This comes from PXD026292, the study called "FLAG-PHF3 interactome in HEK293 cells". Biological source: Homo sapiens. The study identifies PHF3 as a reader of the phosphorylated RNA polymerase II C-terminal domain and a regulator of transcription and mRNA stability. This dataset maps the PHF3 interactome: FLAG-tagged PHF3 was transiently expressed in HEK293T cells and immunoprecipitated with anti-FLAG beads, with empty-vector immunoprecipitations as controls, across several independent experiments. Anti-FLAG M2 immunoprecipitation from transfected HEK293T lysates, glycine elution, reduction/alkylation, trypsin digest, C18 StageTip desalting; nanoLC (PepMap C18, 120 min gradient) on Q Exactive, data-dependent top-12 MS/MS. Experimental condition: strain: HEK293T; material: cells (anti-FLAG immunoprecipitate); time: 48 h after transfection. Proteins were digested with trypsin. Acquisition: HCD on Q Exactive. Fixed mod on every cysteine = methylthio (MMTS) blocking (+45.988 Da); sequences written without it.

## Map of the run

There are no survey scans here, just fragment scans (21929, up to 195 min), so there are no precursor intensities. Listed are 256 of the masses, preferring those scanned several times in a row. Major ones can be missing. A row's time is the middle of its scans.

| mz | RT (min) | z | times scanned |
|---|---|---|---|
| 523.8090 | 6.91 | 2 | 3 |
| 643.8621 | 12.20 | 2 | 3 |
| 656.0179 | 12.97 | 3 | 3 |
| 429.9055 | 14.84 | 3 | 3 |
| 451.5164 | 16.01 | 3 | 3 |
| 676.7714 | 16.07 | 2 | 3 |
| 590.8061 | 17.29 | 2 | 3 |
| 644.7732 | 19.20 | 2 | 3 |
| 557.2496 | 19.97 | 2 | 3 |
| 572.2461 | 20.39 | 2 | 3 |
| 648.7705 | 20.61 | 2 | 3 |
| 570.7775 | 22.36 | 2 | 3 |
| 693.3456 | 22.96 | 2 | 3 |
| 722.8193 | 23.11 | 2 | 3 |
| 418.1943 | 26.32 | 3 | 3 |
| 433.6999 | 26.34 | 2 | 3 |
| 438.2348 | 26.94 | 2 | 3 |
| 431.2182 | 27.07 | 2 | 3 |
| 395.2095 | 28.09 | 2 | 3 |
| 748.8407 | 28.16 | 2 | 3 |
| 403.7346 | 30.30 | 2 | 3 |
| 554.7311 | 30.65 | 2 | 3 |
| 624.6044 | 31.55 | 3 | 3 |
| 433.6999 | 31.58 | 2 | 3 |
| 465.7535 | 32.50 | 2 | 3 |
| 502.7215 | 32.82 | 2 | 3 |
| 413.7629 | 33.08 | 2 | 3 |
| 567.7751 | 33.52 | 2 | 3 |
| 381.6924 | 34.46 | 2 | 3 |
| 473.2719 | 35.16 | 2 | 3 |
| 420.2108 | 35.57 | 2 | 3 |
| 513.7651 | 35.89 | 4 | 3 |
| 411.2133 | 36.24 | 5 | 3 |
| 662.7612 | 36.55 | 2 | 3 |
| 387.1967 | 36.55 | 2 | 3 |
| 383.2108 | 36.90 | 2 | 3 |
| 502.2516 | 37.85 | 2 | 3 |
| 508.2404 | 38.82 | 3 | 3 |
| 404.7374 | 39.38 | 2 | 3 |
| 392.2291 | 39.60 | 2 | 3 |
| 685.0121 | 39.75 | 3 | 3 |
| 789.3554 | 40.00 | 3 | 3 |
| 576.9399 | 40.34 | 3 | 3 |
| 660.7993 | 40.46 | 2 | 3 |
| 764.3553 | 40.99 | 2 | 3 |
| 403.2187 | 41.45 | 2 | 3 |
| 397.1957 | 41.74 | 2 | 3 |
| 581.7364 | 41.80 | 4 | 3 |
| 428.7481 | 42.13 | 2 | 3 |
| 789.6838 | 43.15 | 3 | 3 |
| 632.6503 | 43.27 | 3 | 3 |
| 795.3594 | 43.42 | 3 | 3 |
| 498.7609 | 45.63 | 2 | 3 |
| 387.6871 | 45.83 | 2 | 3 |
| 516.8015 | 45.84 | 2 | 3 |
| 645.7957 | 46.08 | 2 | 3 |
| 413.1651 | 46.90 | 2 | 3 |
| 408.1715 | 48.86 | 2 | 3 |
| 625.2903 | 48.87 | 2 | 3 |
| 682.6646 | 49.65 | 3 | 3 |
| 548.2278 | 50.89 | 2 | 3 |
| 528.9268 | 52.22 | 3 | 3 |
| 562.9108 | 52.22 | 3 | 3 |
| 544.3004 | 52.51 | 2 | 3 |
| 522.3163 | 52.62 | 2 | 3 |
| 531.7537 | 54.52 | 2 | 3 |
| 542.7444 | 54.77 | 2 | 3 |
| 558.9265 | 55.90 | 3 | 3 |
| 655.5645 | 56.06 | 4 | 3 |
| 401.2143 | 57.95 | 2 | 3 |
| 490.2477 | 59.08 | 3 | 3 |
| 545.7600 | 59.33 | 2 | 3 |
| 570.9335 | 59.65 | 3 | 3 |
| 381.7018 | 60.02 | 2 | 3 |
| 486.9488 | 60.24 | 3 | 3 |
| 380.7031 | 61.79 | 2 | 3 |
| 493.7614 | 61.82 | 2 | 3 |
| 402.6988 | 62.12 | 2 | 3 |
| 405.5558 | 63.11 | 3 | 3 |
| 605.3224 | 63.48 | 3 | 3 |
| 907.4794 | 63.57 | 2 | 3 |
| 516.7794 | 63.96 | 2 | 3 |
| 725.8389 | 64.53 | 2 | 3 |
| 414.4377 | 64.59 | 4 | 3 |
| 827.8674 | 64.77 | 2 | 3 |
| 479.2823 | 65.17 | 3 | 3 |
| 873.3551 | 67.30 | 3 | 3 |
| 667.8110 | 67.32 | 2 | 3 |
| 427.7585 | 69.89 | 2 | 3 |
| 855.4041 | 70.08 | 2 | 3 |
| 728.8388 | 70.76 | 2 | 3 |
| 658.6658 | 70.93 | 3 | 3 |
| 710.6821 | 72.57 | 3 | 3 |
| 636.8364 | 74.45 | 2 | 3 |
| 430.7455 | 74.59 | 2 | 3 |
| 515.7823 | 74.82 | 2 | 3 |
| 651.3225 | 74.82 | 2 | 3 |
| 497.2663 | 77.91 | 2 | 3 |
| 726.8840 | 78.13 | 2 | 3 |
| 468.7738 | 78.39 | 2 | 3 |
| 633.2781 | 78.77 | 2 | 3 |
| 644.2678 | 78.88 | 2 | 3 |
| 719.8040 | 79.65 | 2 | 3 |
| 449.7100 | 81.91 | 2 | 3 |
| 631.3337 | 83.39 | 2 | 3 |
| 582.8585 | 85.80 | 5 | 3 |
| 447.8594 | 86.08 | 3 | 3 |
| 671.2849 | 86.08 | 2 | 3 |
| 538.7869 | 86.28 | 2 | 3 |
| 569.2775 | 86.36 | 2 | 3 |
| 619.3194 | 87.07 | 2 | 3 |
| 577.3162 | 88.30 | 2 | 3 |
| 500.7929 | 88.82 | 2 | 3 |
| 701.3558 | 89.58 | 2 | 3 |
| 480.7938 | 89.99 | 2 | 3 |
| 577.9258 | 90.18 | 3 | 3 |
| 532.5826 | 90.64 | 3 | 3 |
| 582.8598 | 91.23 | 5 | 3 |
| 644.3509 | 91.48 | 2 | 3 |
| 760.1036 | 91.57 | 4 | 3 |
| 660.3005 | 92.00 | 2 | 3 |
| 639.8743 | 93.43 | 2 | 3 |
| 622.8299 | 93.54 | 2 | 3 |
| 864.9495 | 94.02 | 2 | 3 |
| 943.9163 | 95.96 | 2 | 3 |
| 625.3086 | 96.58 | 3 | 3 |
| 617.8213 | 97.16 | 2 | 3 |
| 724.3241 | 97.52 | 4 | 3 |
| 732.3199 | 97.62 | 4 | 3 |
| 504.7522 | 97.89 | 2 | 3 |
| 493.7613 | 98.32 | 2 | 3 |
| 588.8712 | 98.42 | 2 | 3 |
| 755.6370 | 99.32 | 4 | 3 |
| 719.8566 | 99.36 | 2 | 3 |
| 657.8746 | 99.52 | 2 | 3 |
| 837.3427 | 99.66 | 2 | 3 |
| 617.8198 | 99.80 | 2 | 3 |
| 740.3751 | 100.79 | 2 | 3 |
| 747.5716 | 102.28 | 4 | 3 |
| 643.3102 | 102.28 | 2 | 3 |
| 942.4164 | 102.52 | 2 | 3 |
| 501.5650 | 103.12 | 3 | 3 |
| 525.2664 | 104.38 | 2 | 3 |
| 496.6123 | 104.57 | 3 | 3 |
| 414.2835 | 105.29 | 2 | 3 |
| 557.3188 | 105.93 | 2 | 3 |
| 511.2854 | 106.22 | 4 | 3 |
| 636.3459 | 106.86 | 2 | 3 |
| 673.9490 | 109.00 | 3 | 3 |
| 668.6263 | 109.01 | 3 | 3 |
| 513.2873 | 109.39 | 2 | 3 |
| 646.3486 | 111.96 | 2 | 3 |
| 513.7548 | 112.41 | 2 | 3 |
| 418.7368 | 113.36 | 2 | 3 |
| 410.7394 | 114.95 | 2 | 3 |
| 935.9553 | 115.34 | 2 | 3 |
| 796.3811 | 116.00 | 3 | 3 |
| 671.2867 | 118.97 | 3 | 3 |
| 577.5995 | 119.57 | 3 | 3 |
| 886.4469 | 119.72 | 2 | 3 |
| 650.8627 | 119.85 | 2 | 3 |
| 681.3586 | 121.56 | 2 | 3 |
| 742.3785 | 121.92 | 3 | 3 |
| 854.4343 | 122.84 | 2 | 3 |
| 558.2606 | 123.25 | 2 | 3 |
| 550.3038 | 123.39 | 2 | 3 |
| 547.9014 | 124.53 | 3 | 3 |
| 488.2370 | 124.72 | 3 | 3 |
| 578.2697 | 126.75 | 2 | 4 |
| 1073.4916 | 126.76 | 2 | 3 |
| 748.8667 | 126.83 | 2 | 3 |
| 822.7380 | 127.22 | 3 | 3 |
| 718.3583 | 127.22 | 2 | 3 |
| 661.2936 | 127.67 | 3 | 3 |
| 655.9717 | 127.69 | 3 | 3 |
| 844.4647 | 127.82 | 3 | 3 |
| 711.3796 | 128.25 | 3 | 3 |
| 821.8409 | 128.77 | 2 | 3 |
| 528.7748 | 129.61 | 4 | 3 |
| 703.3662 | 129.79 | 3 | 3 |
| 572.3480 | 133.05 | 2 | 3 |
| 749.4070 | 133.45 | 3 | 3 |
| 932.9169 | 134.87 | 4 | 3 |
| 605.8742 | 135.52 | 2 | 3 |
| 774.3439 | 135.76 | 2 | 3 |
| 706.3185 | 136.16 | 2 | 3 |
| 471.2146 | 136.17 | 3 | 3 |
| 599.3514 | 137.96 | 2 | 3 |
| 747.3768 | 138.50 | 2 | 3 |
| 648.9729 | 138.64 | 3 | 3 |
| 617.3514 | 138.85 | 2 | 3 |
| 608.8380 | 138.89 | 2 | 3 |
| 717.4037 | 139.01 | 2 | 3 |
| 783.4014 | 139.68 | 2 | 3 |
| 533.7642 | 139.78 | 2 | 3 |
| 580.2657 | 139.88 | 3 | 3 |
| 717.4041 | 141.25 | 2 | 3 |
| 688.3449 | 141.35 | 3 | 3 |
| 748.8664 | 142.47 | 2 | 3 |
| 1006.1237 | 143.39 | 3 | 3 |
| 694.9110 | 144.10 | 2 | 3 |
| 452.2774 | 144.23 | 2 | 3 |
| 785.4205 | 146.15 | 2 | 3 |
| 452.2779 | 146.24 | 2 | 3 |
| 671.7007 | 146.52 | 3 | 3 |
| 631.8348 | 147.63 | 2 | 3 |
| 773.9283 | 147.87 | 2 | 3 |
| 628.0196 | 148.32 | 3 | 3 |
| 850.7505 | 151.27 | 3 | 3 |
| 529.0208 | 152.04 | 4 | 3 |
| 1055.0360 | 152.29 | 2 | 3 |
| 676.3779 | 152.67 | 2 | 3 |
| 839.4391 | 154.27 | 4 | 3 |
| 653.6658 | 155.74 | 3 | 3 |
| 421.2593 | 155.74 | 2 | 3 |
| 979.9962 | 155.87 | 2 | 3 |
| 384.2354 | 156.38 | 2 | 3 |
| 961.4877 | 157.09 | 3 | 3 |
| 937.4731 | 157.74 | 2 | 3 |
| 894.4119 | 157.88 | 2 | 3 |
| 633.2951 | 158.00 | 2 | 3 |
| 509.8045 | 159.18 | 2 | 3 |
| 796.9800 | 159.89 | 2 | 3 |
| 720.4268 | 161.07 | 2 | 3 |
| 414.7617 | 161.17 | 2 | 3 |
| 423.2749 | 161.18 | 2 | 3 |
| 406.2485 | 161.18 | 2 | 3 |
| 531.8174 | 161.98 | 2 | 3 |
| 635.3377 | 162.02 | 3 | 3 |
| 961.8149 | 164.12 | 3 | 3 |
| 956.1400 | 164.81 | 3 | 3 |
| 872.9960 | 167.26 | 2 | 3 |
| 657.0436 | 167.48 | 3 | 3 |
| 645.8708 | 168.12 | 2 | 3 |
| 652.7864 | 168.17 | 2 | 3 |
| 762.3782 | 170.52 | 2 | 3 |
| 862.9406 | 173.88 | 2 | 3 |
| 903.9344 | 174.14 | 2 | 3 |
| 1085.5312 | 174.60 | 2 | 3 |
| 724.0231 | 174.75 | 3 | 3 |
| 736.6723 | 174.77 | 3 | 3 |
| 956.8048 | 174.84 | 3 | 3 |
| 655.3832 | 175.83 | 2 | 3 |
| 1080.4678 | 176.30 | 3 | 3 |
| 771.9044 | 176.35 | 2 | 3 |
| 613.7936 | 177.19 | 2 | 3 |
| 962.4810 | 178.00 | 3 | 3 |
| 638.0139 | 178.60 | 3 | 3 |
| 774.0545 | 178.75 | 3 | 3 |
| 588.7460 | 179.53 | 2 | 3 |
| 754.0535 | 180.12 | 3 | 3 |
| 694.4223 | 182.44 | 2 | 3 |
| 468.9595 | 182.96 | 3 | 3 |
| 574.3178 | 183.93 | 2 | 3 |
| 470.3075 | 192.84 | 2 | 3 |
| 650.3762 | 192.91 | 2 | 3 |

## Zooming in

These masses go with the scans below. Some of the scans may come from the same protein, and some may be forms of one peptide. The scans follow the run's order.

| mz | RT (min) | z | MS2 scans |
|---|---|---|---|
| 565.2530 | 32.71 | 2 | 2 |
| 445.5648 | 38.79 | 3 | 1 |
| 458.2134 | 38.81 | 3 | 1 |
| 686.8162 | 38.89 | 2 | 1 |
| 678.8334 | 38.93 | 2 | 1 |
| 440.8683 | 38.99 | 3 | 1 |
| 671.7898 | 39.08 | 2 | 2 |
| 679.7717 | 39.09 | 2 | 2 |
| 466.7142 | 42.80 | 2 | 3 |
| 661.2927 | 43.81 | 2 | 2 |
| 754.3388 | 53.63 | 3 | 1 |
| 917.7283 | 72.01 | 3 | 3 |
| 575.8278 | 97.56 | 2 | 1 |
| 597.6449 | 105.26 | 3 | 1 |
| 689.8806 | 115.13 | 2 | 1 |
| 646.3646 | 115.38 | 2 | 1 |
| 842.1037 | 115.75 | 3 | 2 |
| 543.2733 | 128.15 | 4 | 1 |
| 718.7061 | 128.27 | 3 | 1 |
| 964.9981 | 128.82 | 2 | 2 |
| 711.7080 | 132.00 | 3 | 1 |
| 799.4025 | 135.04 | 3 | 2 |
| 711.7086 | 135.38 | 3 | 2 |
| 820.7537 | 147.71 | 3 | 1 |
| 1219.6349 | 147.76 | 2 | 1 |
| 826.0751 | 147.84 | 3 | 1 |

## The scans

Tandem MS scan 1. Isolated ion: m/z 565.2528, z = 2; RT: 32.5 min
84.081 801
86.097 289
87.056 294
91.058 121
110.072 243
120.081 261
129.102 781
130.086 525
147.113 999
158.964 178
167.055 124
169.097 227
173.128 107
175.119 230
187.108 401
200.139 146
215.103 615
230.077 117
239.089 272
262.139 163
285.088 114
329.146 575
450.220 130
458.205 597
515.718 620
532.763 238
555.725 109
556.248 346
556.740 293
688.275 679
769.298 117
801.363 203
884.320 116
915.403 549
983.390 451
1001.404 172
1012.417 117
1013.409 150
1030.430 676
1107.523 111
Assignments: K-NH3 immonium = 84.081 | L/I immonium = 86.097 | N immonium = 87.056 | y1-H2O = 129.102 | y1-NH3 = 130.086 | y1 = 147.113 | a2 = 187.108 | b2 = 215.103 | int DN = 230.077 | y2 = 262.139 | b3 = 329.146 | y4 = 450.220 | y8(2+) = 458.205 | y9(2+) = 515.718 | precursor-H2O(2+) = 556.248 | precursor-NH3(2+) = 556.740 | y6 = 688.275 | y7 = 801.363 | y8 = 915.403 | b9 = 983.390 | y9-H2O = 1012.417 | y9-NH3 = 1013.409 | y9 = 1030.430
Putative peptide: VDNISESTDK + a sodium ion in place of a proton (+21.982 Da) (site open)
Match confidence: very likely
Next best: none found

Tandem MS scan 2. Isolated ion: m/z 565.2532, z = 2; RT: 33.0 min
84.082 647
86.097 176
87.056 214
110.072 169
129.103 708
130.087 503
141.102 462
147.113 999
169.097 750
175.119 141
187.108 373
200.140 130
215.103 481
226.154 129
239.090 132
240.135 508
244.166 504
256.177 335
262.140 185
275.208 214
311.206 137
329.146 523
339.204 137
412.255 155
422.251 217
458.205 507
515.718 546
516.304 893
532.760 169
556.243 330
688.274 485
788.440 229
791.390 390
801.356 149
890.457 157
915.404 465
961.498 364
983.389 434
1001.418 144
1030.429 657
The same precursor as scan 1 and at about the same time. Shared peaks include that scan's y1, y2, y6, y7, y8, y8(2+), y9 and y9(2+).
Assignments: K-NH3 immonium = 84.082 | L/I immonium = 86.097 | N immonium = 87.056 | y1-H2O = 129.103 | y1-NH3 = 130.087 | y1 = 147.113 | a2 = 187.108 | b2 = 215.103 | y2 = 262.140 | b3 = 329.146 | y8(2+) = 458.205 | y9(2+) = 515.718 | precursor-H2O(2+) = 556.243 | y6 = 688.274 | y7 = 801.356 | y8 = 915.404 | b9 = 983.389 | y9 = 1030.429
Putative peptide: VDNISESTDK with a sodium ion in place of a proton (+21.982 Da) (unlocalised)
Match confidence: very likely
Next best: none found

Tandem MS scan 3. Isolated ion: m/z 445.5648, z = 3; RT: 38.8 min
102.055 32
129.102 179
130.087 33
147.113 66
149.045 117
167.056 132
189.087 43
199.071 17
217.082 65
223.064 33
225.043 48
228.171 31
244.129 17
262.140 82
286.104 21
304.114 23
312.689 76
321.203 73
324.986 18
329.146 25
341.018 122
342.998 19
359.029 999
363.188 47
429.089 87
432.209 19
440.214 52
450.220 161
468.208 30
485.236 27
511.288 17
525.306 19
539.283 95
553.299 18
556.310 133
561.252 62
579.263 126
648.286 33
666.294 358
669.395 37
Relative to scan 1, the neutral mass is about 205.18 Da heavier. The peaks in common include scan 1's y1, y2 and y4.
Assignments: E immonium = 102.055 | y1-H2O = 129.102 | y1-NH3 = 130.087 | y1 = 147.113 | b2 = 228.171 | y2-H2O = 244.129 | y2 = 262.140 | int SES-H2O = 286.104 | int SES = 304.114 | int VDN = 329.146 | y3 = 363.188 | y4-H2O = 432.209 | y4 = 450.220 | b5-NH3 = 539.283 | b5 = 556.310 | y5-H2O = 561.252 | y5 = 579.263 | y6-H2O = 648.286 | y6 = 666.294 | b6 = 669.395
Putative peptide: VKVDNISESTDK
Match confidence: near certain
Next best: none found

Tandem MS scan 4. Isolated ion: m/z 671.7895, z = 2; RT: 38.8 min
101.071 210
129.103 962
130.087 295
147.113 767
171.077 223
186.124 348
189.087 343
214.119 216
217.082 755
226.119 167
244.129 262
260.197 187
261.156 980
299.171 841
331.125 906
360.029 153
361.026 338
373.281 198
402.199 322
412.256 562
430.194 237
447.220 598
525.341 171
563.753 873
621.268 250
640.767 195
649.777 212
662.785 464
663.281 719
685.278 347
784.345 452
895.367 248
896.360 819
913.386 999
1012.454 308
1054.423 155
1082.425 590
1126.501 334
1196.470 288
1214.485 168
Assignments: no ion series assigned
Putative peptide: none found

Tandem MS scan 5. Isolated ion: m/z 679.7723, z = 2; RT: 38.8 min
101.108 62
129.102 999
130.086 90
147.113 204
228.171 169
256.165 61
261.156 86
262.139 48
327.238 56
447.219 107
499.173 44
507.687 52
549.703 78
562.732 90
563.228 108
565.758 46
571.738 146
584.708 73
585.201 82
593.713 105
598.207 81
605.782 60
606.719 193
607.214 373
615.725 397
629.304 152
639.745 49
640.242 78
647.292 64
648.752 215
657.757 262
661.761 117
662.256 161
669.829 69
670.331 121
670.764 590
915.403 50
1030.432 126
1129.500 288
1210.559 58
Assignments: K immonium = 101.108 | y1-H2O = 129.102 | y1-NH3 = 130.086 | y1 = 147.113 | y2 = 261.156 | y4 = 447.219 | y10-H2O(2+) = 562.732 | y10-NH3(2+) = 563.228 | y10(2+) = 571.738 | precursor-H2O(2+) = 670.764
Putative peptide: TDNVEVTDGENK and a calcium ion in place of two protons (+37.947 Da), position not fixed by the fragments
Match confidence: toss-up
Next best: none found

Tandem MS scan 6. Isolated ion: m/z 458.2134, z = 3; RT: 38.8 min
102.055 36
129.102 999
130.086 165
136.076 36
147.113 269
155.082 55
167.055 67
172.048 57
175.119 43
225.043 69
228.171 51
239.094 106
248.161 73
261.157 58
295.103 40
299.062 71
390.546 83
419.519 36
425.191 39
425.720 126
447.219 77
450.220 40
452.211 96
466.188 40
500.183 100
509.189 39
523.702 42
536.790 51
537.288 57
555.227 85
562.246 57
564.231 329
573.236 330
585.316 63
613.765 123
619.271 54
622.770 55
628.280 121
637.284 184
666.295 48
Compared with scan 3, this peptide measures about 37.95 Da heavier. Recurring here: scan 3's b2, y1, y4 and y6.
Assignments: E immonium = 102.055 | y1-H2O = 129.102 | y1-NH3 = 130.086 | y1 = 147.113 | b2 = 228.171 | y11(3+) = 425.191 | y8(2+) = 447.219 | y4 = 450.220 | precursor-H2O(3+) = 452.211 | y9(2+) = 523.702 | y10-H2O(2+) = 564.231 | y10(2+) = 573.236 | b11(2+) = 613.765 | y11-H2O(2+) = 628.280 | y11(2+) = 637.284 | y6 = 666.295
Putative peptide: VKVDNISESTDK + a calcium ion in place of two protons (+37.947 Da) (site open)
Match confidence: very likely
Next best: none found

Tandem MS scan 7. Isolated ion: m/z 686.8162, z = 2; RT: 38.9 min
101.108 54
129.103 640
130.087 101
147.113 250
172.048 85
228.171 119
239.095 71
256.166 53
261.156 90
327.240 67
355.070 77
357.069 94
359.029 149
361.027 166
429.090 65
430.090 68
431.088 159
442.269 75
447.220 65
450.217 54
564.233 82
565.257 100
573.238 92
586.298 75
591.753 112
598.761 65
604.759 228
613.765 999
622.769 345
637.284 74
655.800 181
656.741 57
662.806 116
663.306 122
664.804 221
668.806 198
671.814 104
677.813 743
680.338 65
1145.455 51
Same neutral mass as scan 6, in a different charge state and at about the same time. A modification may sit on another residue here, which would move the fragments between the two sites. The peaks in common include that scan's b2, b11(2+), y1, y4, y10(2+) and y11(2+).
Assignments: K immonium = 101.108 | y1-H2O = 129.103 | y1-NH3 = 130.087 | y1 = 147.113 | b2 = 228.171 | b3 = 327.240 | b4 = 442.269 | y4 = 450.217 | y10-H2O(2+) = 564.233 | y10(2+) = 573.238 | b11-H2O(2+) = 604.759 | b11(2+) = 613.765 | y11(2+) = 637.284 | precursor-H2O(2+) = 677.813
Putative peptide: VKVDNISESTDK with a calcium ion in place of two protons (+37.947 Da) (unlocalised)
Match confidence: very likely
Next best: none found

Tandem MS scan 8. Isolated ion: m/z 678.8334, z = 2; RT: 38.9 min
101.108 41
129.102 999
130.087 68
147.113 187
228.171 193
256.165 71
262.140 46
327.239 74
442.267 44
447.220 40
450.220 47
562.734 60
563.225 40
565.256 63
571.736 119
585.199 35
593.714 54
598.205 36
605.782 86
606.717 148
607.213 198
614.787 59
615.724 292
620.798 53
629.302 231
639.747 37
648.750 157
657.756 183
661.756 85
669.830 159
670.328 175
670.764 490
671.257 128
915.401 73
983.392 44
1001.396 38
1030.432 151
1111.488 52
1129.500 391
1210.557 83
Relative to scan 3, this peptide measures about 21.98 Da heavier. Shared peaks include scan 3's b2, y1, y2 and y4.
Assignments: K immonium = 101.108 | y1-H2O = 129.102 | y1-NH3 = 130.087 | y1 = 147.113 | b2 = 228.171 | y2 = 262.140 | b3 = 327.239 | b4 = 442.267 | y4 = 450.220 | y10(2+) = 565.256 | b11(2+) = 605.782 | y11(2+) = 629.302 | precursor-H2O(2+) = 669.830 | precursor-NH3(2+) = 670.328 | y6-NH3 = 671.257 | y8 = 915.401 | y9 = 1030.432 | y10-H2O = 1111.488 | y10 = 1129.500 | b11 = 1210.557
Putative peptide: VKVDNISESTDK with a sodium ion in place of a proton (+21.982 Da); the site is not settled
Match confidence: very likely
Next best: none found

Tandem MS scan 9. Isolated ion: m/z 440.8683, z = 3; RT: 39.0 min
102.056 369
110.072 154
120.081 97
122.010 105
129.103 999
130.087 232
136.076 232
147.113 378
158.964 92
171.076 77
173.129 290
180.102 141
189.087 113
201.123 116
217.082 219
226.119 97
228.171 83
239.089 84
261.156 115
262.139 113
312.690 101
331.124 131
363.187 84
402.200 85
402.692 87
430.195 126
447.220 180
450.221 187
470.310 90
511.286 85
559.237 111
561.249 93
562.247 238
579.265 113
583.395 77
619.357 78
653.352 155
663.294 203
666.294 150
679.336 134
Assignments: E immonium = 102.056 | y1-H2O = 129.103 | y1-NH3 = 130.087 | y1 = 147.113 | a2 = 189.087 | b2 = 217.082 | y2 = 261.156 | b3 = 331.124 | a4 = 402.200 | b4 = 430.195 | y4 = 447.220 | b5 = 559.237 | y5 = 562.247 | y6 = 663.294
Putative peptide: TDNVEVTDGENK
Match confidence: near certain
Next best: none found

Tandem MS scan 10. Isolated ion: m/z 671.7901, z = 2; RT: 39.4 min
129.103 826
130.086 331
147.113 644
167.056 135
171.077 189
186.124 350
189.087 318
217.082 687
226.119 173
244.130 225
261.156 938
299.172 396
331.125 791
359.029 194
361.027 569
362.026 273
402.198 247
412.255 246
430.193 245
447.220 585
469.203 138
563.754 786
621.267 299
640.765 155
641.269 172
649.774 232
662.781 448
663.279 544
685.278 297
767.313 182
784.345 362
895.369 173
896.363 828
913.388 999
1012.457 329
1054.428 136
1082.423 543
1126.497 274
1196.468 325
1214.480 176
Relative to scan 9, this peptide measures about 21.98 Da heavier. Shared peaks include that scan's b2, b3, b4, y1, y2 and y4. Shifted by that mass: scan 9's y6 to 685.278.
Assignments: y1-H2O = 129.103 | y1-NH3 = 130.086 | y1 = 147.113 | a2 = 189.087 | b2 = 217.082 | y2-NH3 = 244.130 | y2 = 261.156 | b3 = 331.125 | a4 = 402.198 | b4 = 430.193 | y4 = 447.220 | y10(2+) = 563.754 | y11(2+) = 621.267 | precursor-H2O(2+) = 662.781 | precursor-NH3(2+) = 663.279 | y6 = 685.278 | y7-NH3 = 767.313 | y7 = 784.345 | b8 = 896.363 | y8 = 913.388 | y9 = 1012.457 | a10 = 1054.428 | b10 = 1082.423 | y10 = 1126.497 | b11 = 1196.468
Putative peptide: TDNVEVTDGENK with a sodium ion in place of a proton (+21.982 Da) (unlocalised)
Match confidence: very likely
Next best: none found

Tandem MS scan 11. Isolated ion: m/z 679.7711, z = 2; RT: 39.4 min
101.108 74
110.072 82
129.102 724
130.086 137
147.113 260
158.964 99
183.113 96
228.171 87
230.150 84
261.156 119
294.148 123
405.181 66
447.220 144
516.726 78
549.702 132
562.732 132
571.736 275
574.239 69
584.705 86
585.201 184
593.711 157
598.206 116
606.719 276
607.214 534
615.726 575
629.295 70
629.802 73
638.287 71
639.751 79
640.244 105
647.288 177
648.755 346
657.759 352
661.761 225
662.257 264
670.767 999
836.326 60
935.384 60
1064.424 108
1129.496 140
Assignments: K immonium = 101.108 | y1-H2O = 129.102 | y1-NH3 = 130.086 | y1 = 147.113 | y2 = 261.156 | y4 = 447.220 | y10-H2O(2+) = 562.732 | y10(2+) = 571.736 | precursor-H2O(2+) = 670.767
Putative peptide: TDNVEVTDGENK, carrying a calcium ion in place of two protons (+37.947 Da) at an undetermined site
Match confidence: toss-up
Next best: none found

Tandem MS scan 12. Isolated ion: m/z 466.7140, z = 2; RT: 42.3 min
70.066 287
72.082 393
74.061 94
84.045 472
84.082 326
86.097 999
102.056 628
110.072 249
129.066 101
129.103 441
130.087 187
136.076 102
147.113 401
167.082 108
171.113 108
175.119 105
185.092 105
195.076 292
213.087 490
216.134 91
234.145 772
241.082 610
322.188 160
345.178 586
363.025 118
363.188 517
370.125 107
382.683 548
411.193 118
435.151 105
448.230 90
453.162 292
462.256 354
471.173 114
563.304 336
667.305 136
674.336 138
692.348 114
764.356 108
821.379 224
Assignments: V immonium = 72.082 | T immonium = 74.061 | a1 = 84.045 | K-NH3 immonium = 84.082 | E immonium = 102.056 | y1-H2O = 129.103 | y1-NH3 = 130.087 | y1 = 147.113 | a2 = 213.087 | y2-H2O = 216.134 | y2 = 234.145 | b2 = 241.082 | y3-H2O = 345.178 | y3 = 363.188 | b3 = 370.125 | b4-H2O = 453.162 | y4 = 462.256 | b4 = 471.173 | y5 = 563.304 | y6-H2O = 674.336 | y6 = 692.348
Putative peptide: (pyro)-QEETVESK
Match confidence: near certain
Next best: none found

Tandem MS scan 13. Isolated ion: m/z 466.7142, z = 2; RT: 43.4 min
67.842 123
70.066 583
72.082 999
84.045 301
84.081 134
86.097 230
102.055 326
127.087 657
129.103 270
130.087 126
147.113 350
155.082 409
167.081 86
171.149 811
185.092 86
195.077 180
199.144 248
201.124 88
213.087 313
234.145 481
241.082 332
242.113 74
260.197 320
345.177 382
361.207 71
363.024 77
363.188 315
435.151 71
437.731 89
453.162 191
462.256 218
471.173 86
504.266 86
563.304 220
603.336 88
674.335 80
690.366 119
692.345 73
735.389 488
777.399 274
Same precursor as scan 12. Recurring here: scan 12's b2, b4, y1, y2, y3, y4, y5 and y6.
Assignments: V immonium = 72.082 | a1 = 84.045 | K-NH3 immonium = 84.081 | E immonium = 102.055 | y1-H2O = 129.103 | y1-NH3 = 130.087 | y1 = 147.113 | int TV = 201.124 | a2 = 213.087 | y2 = 234.145 | b2 = 241.082 | y3-H2O = 345.177 | y3 = 363.188 | b4-H2O = 453.162 | y4 = 462.256 | b4 = 471.173 | y5 = 563.304 | y6-H2O = 674.335 | y6 = 692.345
Putative peptide: (pyro)-QEETVESK
Match confidence: near certain
Next best: none found

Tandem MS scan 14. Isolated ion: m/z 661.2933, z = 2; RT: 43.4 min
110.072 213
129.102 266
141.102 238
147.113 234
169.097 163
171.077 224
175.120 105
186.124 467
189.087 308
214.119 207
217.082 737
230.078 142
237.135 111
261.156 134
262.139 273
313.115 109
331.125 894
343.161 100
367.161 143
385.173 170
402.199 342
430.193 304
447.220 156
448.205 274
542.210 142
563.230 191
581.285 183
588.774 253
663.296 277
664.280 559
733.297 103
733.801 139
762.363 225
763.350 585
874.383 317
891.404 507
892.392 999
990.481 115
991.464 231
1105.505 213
Compared with scan 9, this peptide measures about 0.99 Da heavier. Recurring here: scan 9's b2, b3, b4 and y1. Moved by the same mass: scan 9's y2 to 262.139, y4 to 448.205, y5 to 563.230, y6 to 664.280.
Assignments: y1-H2O = 129.102 | y1 = 147.113 | int NV-CO = 186.124 | a2 = 189.087 | int NV = 214.119 | b2 = 217.082 | int DN = 230.078 | y2 = 262.139 | b3-H2O = 313.115 | b3 = 331.125 | int NVE = 343.161 | a4 = 402.199 | b4 = 430.193 | y4 = 448.205 | b5-NH3 = 542.210 | y5 = 563.230 | y6 = 664.280 | y7 = 763.350 | b8 = 874.383 | y8 = 892.392 | y9 = 991.464 | y10 = 1105.505
Putative peptide: TDNVEVTDGEN(deam)K
Match confidence: very likely
Next best: none found

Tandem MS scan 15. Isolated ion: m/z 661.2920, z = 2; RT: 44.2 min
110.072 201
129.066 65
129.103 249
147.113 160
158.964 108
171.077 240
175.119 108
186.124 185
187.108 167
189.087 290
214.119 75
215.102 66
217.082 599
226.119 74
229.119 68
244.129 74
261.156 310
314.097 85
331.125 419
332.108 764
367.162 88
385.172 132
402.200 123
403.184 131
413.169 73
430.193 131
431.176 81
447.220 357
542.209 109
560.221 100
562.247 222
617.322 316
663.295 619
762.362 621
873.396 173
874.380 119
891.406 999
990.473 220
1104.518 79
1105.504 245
The same precursor as scan 14. A modification may sit on another residue here, which would move the fragments between the two sites. The peaks in common include scan 14's b2, y1 and y10.
Assignments: y1-H2O = 129.103 | y1 = 147.113 | int N(deam)V-CO = 187.108 | a2 = 189.087 | int N(deam)V = 215.102 | b2 = 217.082 | int VE = 229.119 | y2-NH3 = 244.129 | y2 = 261.156 | b3-H2O = 314.097 | b3 = 332.108 | a4 = 403.184 | b4-H2O = 413.169 | y4-NH3 = 430.193 | b4 = 431.176 | y4 = 447.220 | b5-H2O = 542.209 | b5 = 560.221 | y5 = 562.247 | y6 = 663.295 | y7 = 762.362 | y8-H2O = 873.396 | y8-NH3 = 874.380 | y8 = 891.406 | y9 = 990.473 | y10 = 1105.504
Putative peptide: TDN(deam)VEVTDGENK
Match confidence: near certain
Next best: none found

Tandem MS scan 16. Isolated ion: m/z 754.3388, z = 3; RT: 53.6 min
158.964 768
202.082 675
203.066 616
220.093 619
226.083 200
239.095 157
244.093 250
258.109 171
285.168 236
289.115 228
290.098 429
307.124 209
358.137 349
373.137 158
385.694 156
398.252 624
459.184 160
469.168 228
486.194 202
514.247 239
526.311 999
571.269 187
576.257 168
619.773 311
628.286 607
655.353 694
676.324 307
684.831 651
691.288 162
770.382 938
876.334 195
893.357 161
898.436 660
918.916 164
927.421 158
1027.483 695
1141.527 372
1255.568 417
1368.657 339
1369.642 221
Assignments: y2-H2O = 202.082 | y2-NH3 = 203.066 | y2 = 220.093 | int DQ = 244.093 | int QE = 258.109 | b2 = 285.168 | y3-H2O = 289.115 | y3-NH3 = 290.098 | y3 = 307.124 | int ENN = 358.137 | int QED = 373.137 | b6(2+) = 385.694 | b3 = 398.252 | int DNQT = 459.184 | int QENN = 486.194 | b8(2+) = 514.247 | b4 = 526.311 | b9(2+) = 571.269 | b10-NH3(2+) = 619.773 | b10(2+) = 628.286 | b5 = 655.353 | b11(2+) = 684.831 | b6 = 770.382 | y8-NH3 = 876.334 | y8 = 893.357 | b7 = 898.436 | b15-NH3(2+) = 918.916 | b15(2+) = 927.421 | b8 = 1027.483 | b9 = 1141.527 | b10 = 1255.568 | b11 = 1368.657
Putative peptide: RQLQEDQENNLQDNQTSNS
Match confidence: near certain
Next best: none found

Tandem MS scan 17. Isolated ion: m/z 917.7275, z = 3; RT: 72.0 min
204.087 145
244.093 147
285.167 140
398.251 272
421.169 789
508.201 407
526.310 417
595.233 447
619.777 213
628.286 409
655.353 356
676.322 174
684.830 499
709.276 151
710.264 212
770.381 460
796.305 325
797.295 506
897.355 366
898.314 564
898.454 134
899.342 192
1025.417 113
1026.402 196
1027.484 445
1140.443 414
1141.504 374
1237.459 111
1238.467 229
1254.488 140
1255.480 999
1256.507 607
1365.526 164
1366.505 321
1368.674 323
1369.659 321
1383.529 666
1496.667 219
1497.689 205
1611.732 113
Relative to scan 16, this peptide measures about 490.17 Da heavier. Shared peaks include that scan's b2, b3, b4, b5, b6, b8, b10(2+) and b11(2+). Moved by the same mass: scan 16's y8 to 1383.529 (y12 here).
Assignments: int DQ = 244.093 | b2 = 285.167 | b3 = 398.251 | y3 = 421.169 | y4 = 508.201 | b4 = 526.310 | y5 = 595.233 | b10-NH3(2+) = 619.777 | b10(2+) = 628.286 | b5 = 655.353 | b11-NH3(2+) = 676.322 | b11(2+) = 684.830 | y6 = 709.276 | b6 = 770.381 | y7 = 796.305 | y8 = 897.355 | y9 = 1025.417 | b8 = 1027.484 | y10 = 1140.443 | y11-H2O = 1237.459 | y11 = 1255.480 | y12-H2O = 1365.526 | y12-NH3 = 1366.505 | y12 = 1383.529 | b13 = 1611.732
Putative peptide: RQLQEDQENNLQDN(deam)QTSNSSPCR
Match confidence: likely
Next best: RQLQEDQENNLQDNQ(deam)TSNSSPCR (long shot)

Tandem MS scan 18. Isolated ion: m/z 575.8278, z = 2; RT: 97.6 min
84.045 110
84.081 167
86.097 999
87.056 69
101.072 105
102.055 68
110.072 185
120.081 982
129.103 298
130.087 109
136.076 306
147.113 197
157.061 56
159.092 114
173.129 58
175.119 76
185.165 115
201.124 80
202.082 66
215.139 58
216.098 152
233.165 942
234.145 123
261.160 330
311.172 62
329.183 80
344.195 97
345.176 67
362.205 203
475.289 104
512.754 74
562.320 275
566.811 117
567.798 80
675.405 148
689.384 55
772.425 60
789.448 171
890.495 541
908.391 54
Assignments: Q-NH3 immonium = 84.045 | K-NH3 immonium = 84.081 | L/I immonium = 86.097 | N immonium = 87.056 | Q immonium = 101.072 | F immonium = 120.081 | y1-H2O = 129.103 | y1-NH3 = 130.087 | y1 = 147.113 | int LS-CO = 173.129 | int LS = 201.124 | int LT = 215.139 | int TN = 216.098 | a2 = 233.165 | y2 = 234.145 | b2 = 261.160 | int LTN-H2O = 311.172 | int LTN = 329.183 | b3-H2O = 344.195 | y3-NH3 = 345.176 | b3 = 362.205 | y4 = 475.289 | y5 = 562.320 | y6 = 675.405 | b7-NH3 = 772.425 | b7 = 789.448 | y8 = 890.495
Putative peptide: FLTNLSIQSK
Match confidence: near certain
Next best: none found

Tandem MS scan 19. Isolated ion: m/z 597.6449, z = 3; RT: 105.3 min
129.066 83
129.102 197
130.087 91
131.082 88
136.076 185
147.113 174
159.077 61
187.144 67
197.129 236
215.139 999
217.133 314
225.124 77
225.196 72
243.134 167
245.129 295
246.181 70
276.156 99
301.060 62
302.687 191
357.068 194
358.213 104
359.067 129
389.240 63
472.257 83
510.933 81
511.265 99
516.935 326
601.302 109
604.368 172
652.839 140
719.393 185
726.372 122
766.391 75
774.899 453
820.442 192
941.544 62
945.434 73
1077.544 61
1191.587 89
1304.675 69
Assignments: y1-H2O = 129.102 | y1-NH3 = 130.087 | y1 = 147.113 | a2 = 215.139 | int PF-CO = 217.133 | b2-H2O = 225.124 | b2 = 243.134 | int PF = 245.129 | y2 = 276.156 | y5(2+) = 302.687 | int IPF = 358.213 | y3 = 389.240 | int PFLN = 472.257 | y13(3+) = 516.935 | int PFLNE = 601.302 | y5 = 604.368 | y11(2+) = 652.839 | y6 = 719.393 | y12(2+) = 726.372 | y13-NH3(2+) = 766.391 | y13(2+) = 774.899 | y7 = 820.442 | y9 = 1077.544 | y10 = 1191.587 | y11 = 1304.675
Putative peptide: EIPFLNEQTN(deam)SKIEK
Match confidence: near certain
Next best: none found

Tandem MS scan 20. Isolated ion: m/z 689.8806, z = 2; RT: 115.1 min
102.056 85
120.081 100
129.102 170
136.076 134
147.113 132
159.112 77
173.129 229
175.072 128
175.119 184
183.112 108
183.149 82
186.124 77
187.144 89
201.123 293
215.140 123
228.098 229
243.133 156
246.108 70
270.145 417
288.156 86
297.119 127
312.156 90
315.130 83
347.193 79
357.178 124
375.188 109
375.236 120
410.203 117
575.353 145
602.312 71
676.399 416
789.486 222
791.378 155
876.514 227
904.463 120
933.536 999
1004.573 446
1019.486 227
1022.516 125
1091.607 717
Assignments: int SI-CO = 173.129 | b2 = 175.072 | y1 = 175.119 | int SI-H2O = 183.112 | int LT-CO = 187.144 | int SI = 201.123 | int LT = 215.140 | b3-H2O = 270.145 | b3 = 288.156 | a4 = 347.193 | b4-H2O = 357.178 | b4 = 375.188 | y3 = 375.236 | y5 = 575.353 | y6 = 676.399 | y7 = 789.486 | y8 = 876.514 | y9 = 933.536 | y10 = 1004.573 | y11 = 1091.607
Putative peptide: SSISAGSLTSLSLR
Match confidence: near certain
Next best: none found

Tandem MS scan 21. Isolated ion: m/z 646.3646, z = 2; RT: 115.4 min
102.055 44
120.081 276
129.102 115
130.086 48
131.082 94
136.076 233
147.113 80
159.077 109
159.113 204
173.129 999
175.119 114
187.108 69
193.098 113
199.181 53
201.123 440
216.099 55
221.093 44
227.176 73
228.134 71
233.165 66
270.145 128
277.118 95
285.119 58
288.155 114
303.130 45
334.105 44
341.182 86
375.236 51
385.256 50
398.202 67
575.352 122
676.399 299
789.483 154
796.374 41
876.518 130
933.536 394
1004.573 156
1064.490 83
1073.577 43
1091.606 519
Relative to scan 20, this peptide measures about 87.03 Da lighter. Shared peaks include that scan's y3, y5, y6, y7, y8, y9, y10 and y11. Shifted by that mass: that scan's b3 to 201.123 (b2 here), b4 to 288.155 (b3 here).
Assignments: int SA-CO = 131.082 | int SA = 159.077 | a2 = 173.129 | y1 = 175.119 | b2 = 201.123 | int SAG = 216.099 | b3-H2O = 270.145 | b3 = 288.155 | int SAGS = 303.130 | b4-H2O = 341.182 | y3 = 375.236 | b5-H2O = 398.202 | y5 = 575.352 | y6 = 676.399 | y7 = 789.483 | y8 = 876.518 | y9 = 933.536 | y10 = 1004.573 | y11 = 1091.606
Putative peptide: SISAGSLTSLSLR
Match confidence: near certain
Next best: none found

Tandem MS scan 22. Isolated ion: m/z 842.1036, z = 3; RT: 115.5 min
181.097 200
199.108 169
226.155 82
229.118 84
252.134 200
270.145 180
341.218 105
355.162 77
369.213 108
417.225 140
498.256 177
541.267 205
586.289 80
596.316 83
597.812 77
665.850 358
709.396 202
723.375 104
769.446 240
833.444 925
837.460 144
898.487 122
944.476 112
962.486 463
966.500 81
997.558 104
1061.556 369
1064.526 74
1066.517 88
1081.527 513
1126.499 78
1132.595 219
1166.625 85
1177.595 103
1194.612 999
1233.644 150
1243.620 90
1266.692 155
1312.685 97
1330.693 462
Assignments: int PT-H2O = 181.097 | int PT = 199.108 | b2 = 226.155 | int DL = 229.118 | int PTA-H2O = 252.134 | int PTA = 270.145 | int PTAV = 369.213 | y7(2+) = 417.225 | int PTAVE = 498.256 | b9(2+) = 541.267 | int PLM(ox)EV = 586.289 | b5 = 596.316 | b10(2+) = 597.812 | y12(2+) = 665.850 | b6 = 709.396 | b13-H2O(2+) = 723.375 | y7-CH4SO = 769.446 | y7 = 833.444 | b7 = 837.460 | y8-CH4SO = 898.487 | y8-H2O = 944.476 | y8 = 962.486 | b8 = 966.500 | y9-CH4SO = 997.558 | y9 = 1061.556 | b9 = 1081.527 | y10 = 1132.595 | a10 = 1166.625 | b10-NH3 = 1177.595 | b10 = 1194.612 | y11 = 1233.644 | y12-CH4SO = 1266.692 | y12-H2O = 1312.685 | y12 = 1330.693
Putative peptide: KPQQNLQEDLPTAVEPLM(ox)EVTK
Match confidence: near certain
Next best: none found

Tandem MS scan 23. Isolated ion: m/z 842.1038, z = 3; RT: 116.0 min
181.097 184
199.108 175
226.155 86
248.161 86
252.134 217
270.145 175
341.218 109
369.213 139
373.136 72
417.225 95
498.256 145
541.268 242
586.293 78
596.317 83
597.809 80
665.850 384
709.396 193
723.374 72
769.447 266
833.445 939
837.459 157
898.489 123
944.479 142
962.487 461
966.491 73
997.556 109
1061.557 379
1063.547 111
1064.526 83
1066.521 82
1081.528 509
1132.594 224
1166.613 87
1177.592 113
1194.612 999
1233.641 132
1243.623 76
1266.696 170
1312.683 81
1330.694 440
The same precursor as scan 22. Shared peaks include scan 22's y7, y7(2+), y8, y9, y10, y11, y12 and y12(2+).
Assignments: int PT-H2O = 181.097 | int PT = 199.108 | b2 = 226.155 | y2 = 248.161 | int PTA-H2O = 252.134 | int PTA = 270.145 | int PTAV = 369.213 | int QED = 373.136 | y7(2+) = 417.225 | int PTAVE = 498.256 | b9(2+) = 541.268 | int PLM(ox)EV = 586.293 | b5 = 596.317 | b10(2+) = 597.809 | y12(2+) = 665.850 | b6 = 709.396 | b13-H2O(2+) = 723.374 | y7-CH4SO = 769.447 | y7 = 833.445 | b7 = 837.459 | y8-CH4SO = 898.489 | y8-H2O = 944.479 | y8 = 962.487 | y9-CH4SO = 997.556 | y9 = 1061.557 | b9 = 1081.528 | y10 = 1132.594 | a10 = 1166.613 | b10-NH3 = 1177.592 | b10 = 1194.612 | y11 = 1233.641 | y12-CH4SO = 1266.696 | y12-H2O = 1312.683 | y12 = 1330.694
Putative peptide: KPQQNLQEDLPTAVEPLM(ox)EVTK
Match confidence: near certain
Next best: none found

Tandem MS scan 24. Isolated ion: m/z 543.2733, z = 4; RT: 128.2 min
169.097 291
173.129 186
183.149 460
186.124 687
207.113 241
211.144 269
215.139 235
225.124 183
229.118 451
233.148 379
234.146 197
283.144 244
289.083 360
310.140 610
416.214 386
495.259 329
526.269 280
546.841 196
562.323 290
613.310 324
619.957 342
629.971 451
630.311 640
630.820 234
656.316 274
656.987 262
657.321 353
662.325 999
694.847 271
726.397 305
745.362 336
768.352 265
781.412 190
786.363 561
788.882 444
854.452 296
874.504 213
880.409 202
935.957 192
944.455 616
Assignments: b2-NH3 = 169.097 | b2 = 186.124 | y2 = 234.146 | int PPD = 310.140 | int TNLS = 416.214 | b5 = 495.259 | y5 = 562.323 | y12(2+) = 694.847 | y13(2+) = 745.362 | y14(2+) = 788.882 | y17-NH3(2+) = 935.957 | y17(2+) = 944.455
Putative peptide: GKPPDVSTEAFLTNLSIQSK and a calcium ion in place of two protons (+37.947 Da), position not fixed by the fragments
Match confidence: toss-up
Next best: none found

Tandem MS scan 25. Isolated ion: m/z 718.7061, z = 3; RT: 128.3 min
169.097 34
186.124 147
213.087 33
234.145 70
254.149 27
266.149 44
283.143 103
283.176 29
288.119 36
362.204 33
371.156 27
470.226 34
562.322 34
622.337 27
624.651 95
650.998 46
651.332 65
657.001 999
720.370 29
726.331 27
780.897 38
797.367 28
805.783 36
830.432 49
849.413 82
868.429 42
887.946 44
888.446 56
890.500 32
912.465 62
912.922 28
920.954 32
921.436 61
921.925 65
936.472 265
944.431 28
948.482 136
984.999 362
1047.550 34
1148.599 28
Assignments: b2-NH3 = 169.097 | b2 = 186.124 | y2 = 234.145 | b3-NH3 = 266.149 | b3 = 283.176 | y3 = 362.204 | y5 = 562.322 | y17(3+) = 624.651 | y18(3+) = 657.001 | y14(2+) = 780.897 | y15(2+) = 830.432 | y16(2+) = 887.946 | b17-NH3(2+) = 888.446 | y8 = 890.500 | y17(2+) = 936.472 | y18(2+) = 984.999
Putative peptide: GKPPDVSTEAFLTNLSIQSK and a sodium ion in place of a proton (+21.982 Da), position not fixed by the fragments
Match confidence: toss-up
Next best: none found

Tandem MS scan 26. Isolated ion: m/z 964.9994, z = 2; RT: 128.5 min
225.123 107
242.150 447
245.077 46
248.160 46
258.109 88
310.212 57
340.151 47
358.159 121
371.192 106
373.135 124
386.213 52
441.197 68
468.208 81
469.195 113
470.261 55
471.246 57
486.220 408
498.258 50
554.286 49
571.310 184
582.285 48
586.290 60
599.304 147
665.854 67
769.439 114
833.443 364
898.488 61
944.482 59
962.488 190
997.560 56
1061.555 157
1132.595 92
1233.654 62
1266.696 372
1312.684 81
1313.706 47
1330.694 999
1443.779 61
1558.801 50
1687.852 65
Relative to scan 22, this peptide measures about 595.30 Da lighter. Shared peaks include scan 22's y7, y8, y9, y10, y11, y12 and y12(2+). Moved by the same mass: scan 22's b7 to 242.150 (b2 here), b8 to 371.192 (b3 here), b9 to 486.220 (b4 here), b10 to 599.304 (b5 here).
Assignments: b2-NH3 = 225.123 | b2 = 242.150 | int ED = 245.077 | y2 = 248.160 | int QE = 258.109 | int EDL-H2O = 340.151 | int EDL = 358.159 | b3 = 371.192 | int QED = 373.135 | b4-H2O = 468.208 | b4-NH3 = 469.195 | b4 = 486.220 | int PTAVE = 498.258 | a5 = 571.310 | b5-NH3 = 582.285 | int PLM(ox)EV = 586.290 | b5 = 599.304 | y12(2+) = 665.854 | y7 = 833.443 | y8-CH4SO = 898.488 | y8-H2O = 944.482 | y8 = 962.488 | y9-CH4SO = 997.560 | y9 = 1061.555 | y10 = 1132.595 | y11 = 1233.654 | y12-CH4SO = 1266.696 | y12-H2O = 1312.684 | y12 = 1330.694 | y13 = 1443.779 | y14 = 1558.801 | y15 = 1687.852
Putative peptide: LQEDLPTAVEPLM(ox)EVTK
Match confidence: near certain
Next best: none found

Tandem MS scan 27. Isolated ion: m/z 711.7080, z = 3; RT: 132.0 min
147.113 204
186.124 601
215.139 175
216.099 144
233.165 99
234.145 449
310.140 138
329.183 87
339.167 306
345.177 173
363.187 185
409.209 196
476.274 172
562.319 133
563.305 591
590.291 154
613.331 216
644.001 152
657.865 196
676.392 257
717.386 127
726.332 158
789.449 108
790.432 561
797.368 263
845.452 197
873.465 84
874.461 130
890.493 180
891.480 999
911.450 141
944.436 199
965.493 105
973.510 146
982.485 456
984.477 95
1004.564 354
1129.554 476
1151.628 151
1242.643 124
Assignments: y1 = 147.113 | b2 = 186.124 | int LT = 215.139 | int TN = 216.099 | y2 = 234.145 | int PPD = 310.140 | int LTN = 329.183 | y3-H2O = 345.177 | y3 = 363.187 | int PPDV = 409.209 | y4 = 476.274 | y5 = 563.305 | y6 = 676.392 | y7 = 790.432 | y8-H2O = 873.465 | y8-NH3 = 874.461 | y8 = 891.480 | b9 = 911.450 | y18-H2O(2+) = 965.493 | b10 = 982.485 | y9 = 1004.564 | b11 = 1129.554 | y10 = 1151.628 | b12 = 1242.643
Putative peptide: GKPPDVSTEAFLTNLSIQ(deam)SK
Match confidence: near certain
Next best: none found

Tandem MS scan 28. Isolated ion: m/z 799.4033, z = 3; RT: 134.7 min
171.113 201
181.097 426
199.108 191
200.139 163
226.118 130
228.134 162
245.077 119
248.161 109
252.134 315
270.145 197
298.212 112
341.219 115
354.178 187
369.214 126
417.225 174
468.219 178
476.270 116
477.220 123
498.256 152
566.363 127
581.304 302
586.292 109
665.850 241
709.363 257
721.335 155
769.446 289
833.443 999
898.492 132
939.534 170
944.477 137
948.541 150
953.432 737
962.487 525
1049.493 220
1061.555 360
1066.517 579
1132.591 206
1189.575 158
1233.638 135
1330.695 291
Against scan 22, this peptide measures about 128.10 Da lighter. The peaks in common include scan 22's y7, y7(2+), y8, y9, y10, y11, y12 and y12(2+). Shifted by that mass: that scan's b5 to 468.219 (b4 here), b6 to 581.304 (b5 here), b7 to 709.363 (b6 here), b9 to 953.432 (b8 here), b10 to 1066.517 (b9 here).
Assignments: int AV = 171.113 | int PT-H2O = 181.097 | int PT = 199.108 | int NL-CO = 200.139 | b2 = 226.118 | int NL = 228.134 | int ED = 245.077 | y2 = 248.161 | int PTA-H2O = 252.134 | int PTA = 270.145 | b3 = 354.178 | int PTAV = 369.214 | y7(2+) = 417.225 | b4 = 468.219 | y4 = 476.270 | int PTAVE = 498.256 | b5 = 581.304 | int PLM(ox)EV = 586.292 | y12(2+) = 665.850 | b6 = 709.363 | y7-CH4SO = 769.446 | y7 = 833.443 | y8-CH4SO = 898.492 | y8-H2O = 944.477 | b8 = 953.432 | y8 = 962.487 | b9-NH3 = 1049.493 | y9 = 1061.555 | b9 = 1066.517 | y10 = 1132.591 | y11 = 1233.638 | y12 = 1330.695
Putative peptide: PQQNLQEDLPTAVEPLM(ox)EVTK
Match confidence: near certain
Next best: none found

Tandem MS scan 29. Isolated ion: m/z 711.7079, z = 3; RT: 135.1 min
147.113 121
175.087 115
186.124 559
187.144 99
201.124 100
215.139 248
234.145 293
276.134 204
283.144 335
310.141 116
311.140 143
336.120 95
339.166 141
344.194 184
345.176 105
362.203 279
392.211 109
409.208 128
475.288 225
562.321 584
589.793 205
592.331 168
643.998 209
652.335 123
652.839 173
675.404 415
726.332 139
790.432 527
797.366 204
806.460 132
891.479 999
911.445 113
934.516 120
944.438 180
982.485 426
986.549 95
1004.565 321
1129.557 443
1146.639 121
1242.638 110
The same precursor as scan 27, but 3 min later. A modification may sit on another residue here, which would move the fragments between the two sites. Shared peaks include that scan's b10, b11, b12, y1, y2, y7, y8 and y9.
Assignments: y1 = 147.113 | b2 = 186.124 | int LT-CO = 187.144 | int LS = 201.124 | int LT = 215.139 | y2 = 234.145 | int PPD = 310.141 | y3-H2O = 344.194 | y3-NH3 = 345.176 | y3 = 362.203 | int PPDV = 409.208 | y4 = 475.288 | y5 = 562.321 | y6 = 675.404 | y7 = 790.432 | y8 = 891.479 | b9 = 911.445 | b10 = 982.485 | y9-H2O = 986.549 | y9 = 1004.565 | b11 = 1129.557 | b12 = 1242.638
Putative peptide: GKPPDVSTEAFLTN(deam)LSIQSK
Match confidence: near certain
Next best: none found

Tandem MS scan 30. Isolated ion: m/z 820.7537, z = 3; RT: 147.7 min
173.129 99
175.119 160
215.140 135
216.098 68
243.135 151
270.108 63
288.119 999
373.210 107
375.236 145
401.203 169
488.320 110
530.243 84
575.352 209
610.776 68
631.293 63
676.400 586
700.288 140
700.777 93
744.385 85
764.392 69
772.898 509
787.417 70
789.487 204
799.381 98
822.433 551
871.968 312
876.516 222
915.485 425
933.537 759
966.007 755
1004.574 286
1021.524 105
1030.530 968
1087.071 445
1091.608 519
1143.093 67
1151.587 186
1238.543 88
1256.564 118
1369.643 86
Assignments: no ion series assigned
Putative peptide: none found

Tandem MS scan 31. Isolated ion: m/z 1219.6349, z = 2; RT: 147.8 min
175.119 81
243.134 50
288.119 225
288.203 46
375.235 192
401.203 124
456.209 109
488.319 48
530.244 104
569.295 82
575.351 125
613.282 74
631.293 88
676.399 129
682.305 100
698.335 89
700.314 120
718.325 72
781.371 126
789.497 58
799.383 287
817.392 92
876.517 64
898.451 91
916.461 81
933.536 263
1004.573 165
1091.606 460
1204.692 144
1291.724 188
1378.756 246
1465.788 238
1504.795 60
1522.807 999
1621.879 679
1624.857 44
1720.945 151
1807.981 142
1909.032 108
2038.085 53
Compared with scan 20, this peptide measures about 1059.51 Da heavier. The peaks in common include scan 20's y1, y3, y5, y6, y8, y9, y10 and y11.
Assignments: y1 = 175.119 | int EI = 243.134 | b3 = 288.119 | y2 = 288.203 | y3 = 375.235 | b4 = 401.203 | y4 = 488.319 | b5 = 530.244 | y5 = 575.351 | b6-H2O = 613.282 | b6 = 631.293 | y6 = 676.399 | b7-H2O = 700.314 | b7 = 718.325 | b8-H2O = 799.383 | b8 = 817.392 | y8 = 876.517 | b9-H2O = 898.451 | b9 = 916.461 | y9 = 933.536 | y10 = 1004.573 | y11 = 1091.606 | y12 = 1204.692 | y13 = 1291.724 | y14 = 1378.756 | y15 = 1465.788 | y16-H2O = 1504.795 | y16 = 1522.807 | y17 = 1621.879 | y18 = 1720.945 | y19 = 1807.981 | y20 = 1909.032
Putative peptide: SAEIETSVVGSSSISAGSLTSLSLR
Match confidence: near certain
Next best: none found

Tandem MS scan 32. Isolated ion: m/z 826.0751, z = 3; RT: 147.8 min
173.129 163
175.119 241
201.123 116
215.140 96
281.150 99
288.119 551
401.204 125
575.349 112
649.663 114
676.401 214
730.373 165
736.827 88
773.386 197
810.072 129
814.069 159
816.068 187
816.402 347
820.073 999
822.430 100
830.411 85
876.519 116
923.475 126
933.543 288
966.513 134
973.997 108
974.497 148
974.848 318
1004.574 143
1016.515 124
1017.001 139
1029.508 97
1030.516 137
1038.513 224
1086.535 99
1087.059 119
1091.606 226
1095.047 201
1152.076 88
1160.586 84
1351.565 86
Assignments: no ion series assigned
Putative peptide: not identified

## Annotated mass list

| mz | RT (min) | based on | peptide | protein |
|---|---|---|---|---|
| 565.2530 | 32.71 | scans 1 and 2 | VDNISESTDK plus a sodium ion in place of a proton (+21.982 Da), site not determined | PHF3 |
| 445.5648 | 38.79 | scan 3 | VKVDNISESTDK | PHF3 |
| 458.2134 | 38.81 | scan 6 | VKVDNISESTDK + a calcium ion in place of two protons (+37.947 Da) (site open) | PHF3 |
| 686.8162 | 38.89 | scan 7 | VKVDNISESTDK with a calcium ion in place of two protons (+37.947 Da); the site is not settled | PHF3 |
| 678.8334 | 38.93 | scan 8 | VKVDNISESTDK with a sodium ion in place of a proton (+21.982 Da); the site is not settled | PHF3 |
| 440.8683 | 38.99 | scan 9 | TDNVEVTDGENK | PHF3 |
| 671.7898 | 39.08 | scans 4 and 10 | TDNVEVTDGENK and a sodium ion in place of a proton (+21.982 Da), position not fixed by the fragments | PHF3 |
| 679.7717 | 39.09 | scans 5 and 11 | TDNVEVTDGENK plus a calcium ion in place of two protons (+37.947 Da), site not determined (only a guess) | PHF3, if the peptide is right |
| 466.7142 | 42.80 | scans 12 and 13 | (pyro)-QEETVESK | PHF3 |
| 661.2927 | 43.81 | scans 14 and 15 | TDN(deam)VEVTDGENK | PHF3 |
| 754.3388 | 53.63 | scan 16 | RQLQEDQENNLQDNQTSNS | PHF3 |
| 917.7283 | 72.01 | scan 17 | RQLQEDQENNLQDN(deam)QTSNSSPCR (site uncertain) | PHF3 |
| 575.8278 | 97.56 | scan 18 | FLTNLSIQSK | PHF3 |
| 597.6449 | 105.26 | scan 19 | EIPFLNEQTN(deam)SKIEK | PHF3 |
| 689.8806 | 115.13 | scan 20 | SSISAGSLTSLSLR | PHF3 |
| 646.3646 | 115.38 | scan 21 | SISAGSLTSLSLR | PHF3 |
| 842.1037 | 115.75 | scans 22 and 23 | KPQQNLQEDLPTAVEPLM(ox)EVTK | PHF3 |
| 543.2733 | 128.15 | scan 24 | GKPPDVSTEAFLTNLSIQSK, carrying a calcium ion in place of two protons (+37.947 Da) at an undetermined site (only a guess) | PHF3, if the peptide is right |
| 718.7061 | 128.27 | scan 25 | GKPPDVSTEAFLTNLSIQSK + a sodium ion in place of a proton (+21.982 Da) (site open) (only a guess) | PHF3, if the peptide is right |
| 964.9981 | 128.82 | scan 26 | LQEDLPTAVEPLM(ox)EVTK | PHF3 |
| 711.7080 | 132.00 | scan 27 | GKPPDVSTEAFLTNLSIQ(deam)SK | PHF3 |
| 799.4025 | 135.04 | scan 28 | PQQNLQEDLPTAVEPLM(ox)EVTK | PHF3 |
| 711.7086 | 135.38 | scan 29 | GKPPDVSTEAFLTN(deam)LSIQSK | PHF3 |
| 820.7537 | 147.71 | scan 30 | no label | - |
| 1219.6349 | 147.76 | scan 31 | SAEIETSVVGSSSISAGSLTSLSLR | PHF3 |
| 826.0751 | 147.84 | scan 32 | no label | - |

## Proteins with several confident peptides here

- Scans 1, 2, 3, 6, 7, 8, 9, 10, 12, 13, 14, 15, 16, 17, 18, 19, 20, 21, 22, 23, 26, 27, 28, 29 and 31: 15 peptides of PHD finger protein 3 (PHF3, Q92576). These scans cover residues 1412-1433, 1495-1521, 1525-1589 and 1595-1617 of its 2039 residues. Scans 5, 11, 24 and 25 may belong here too.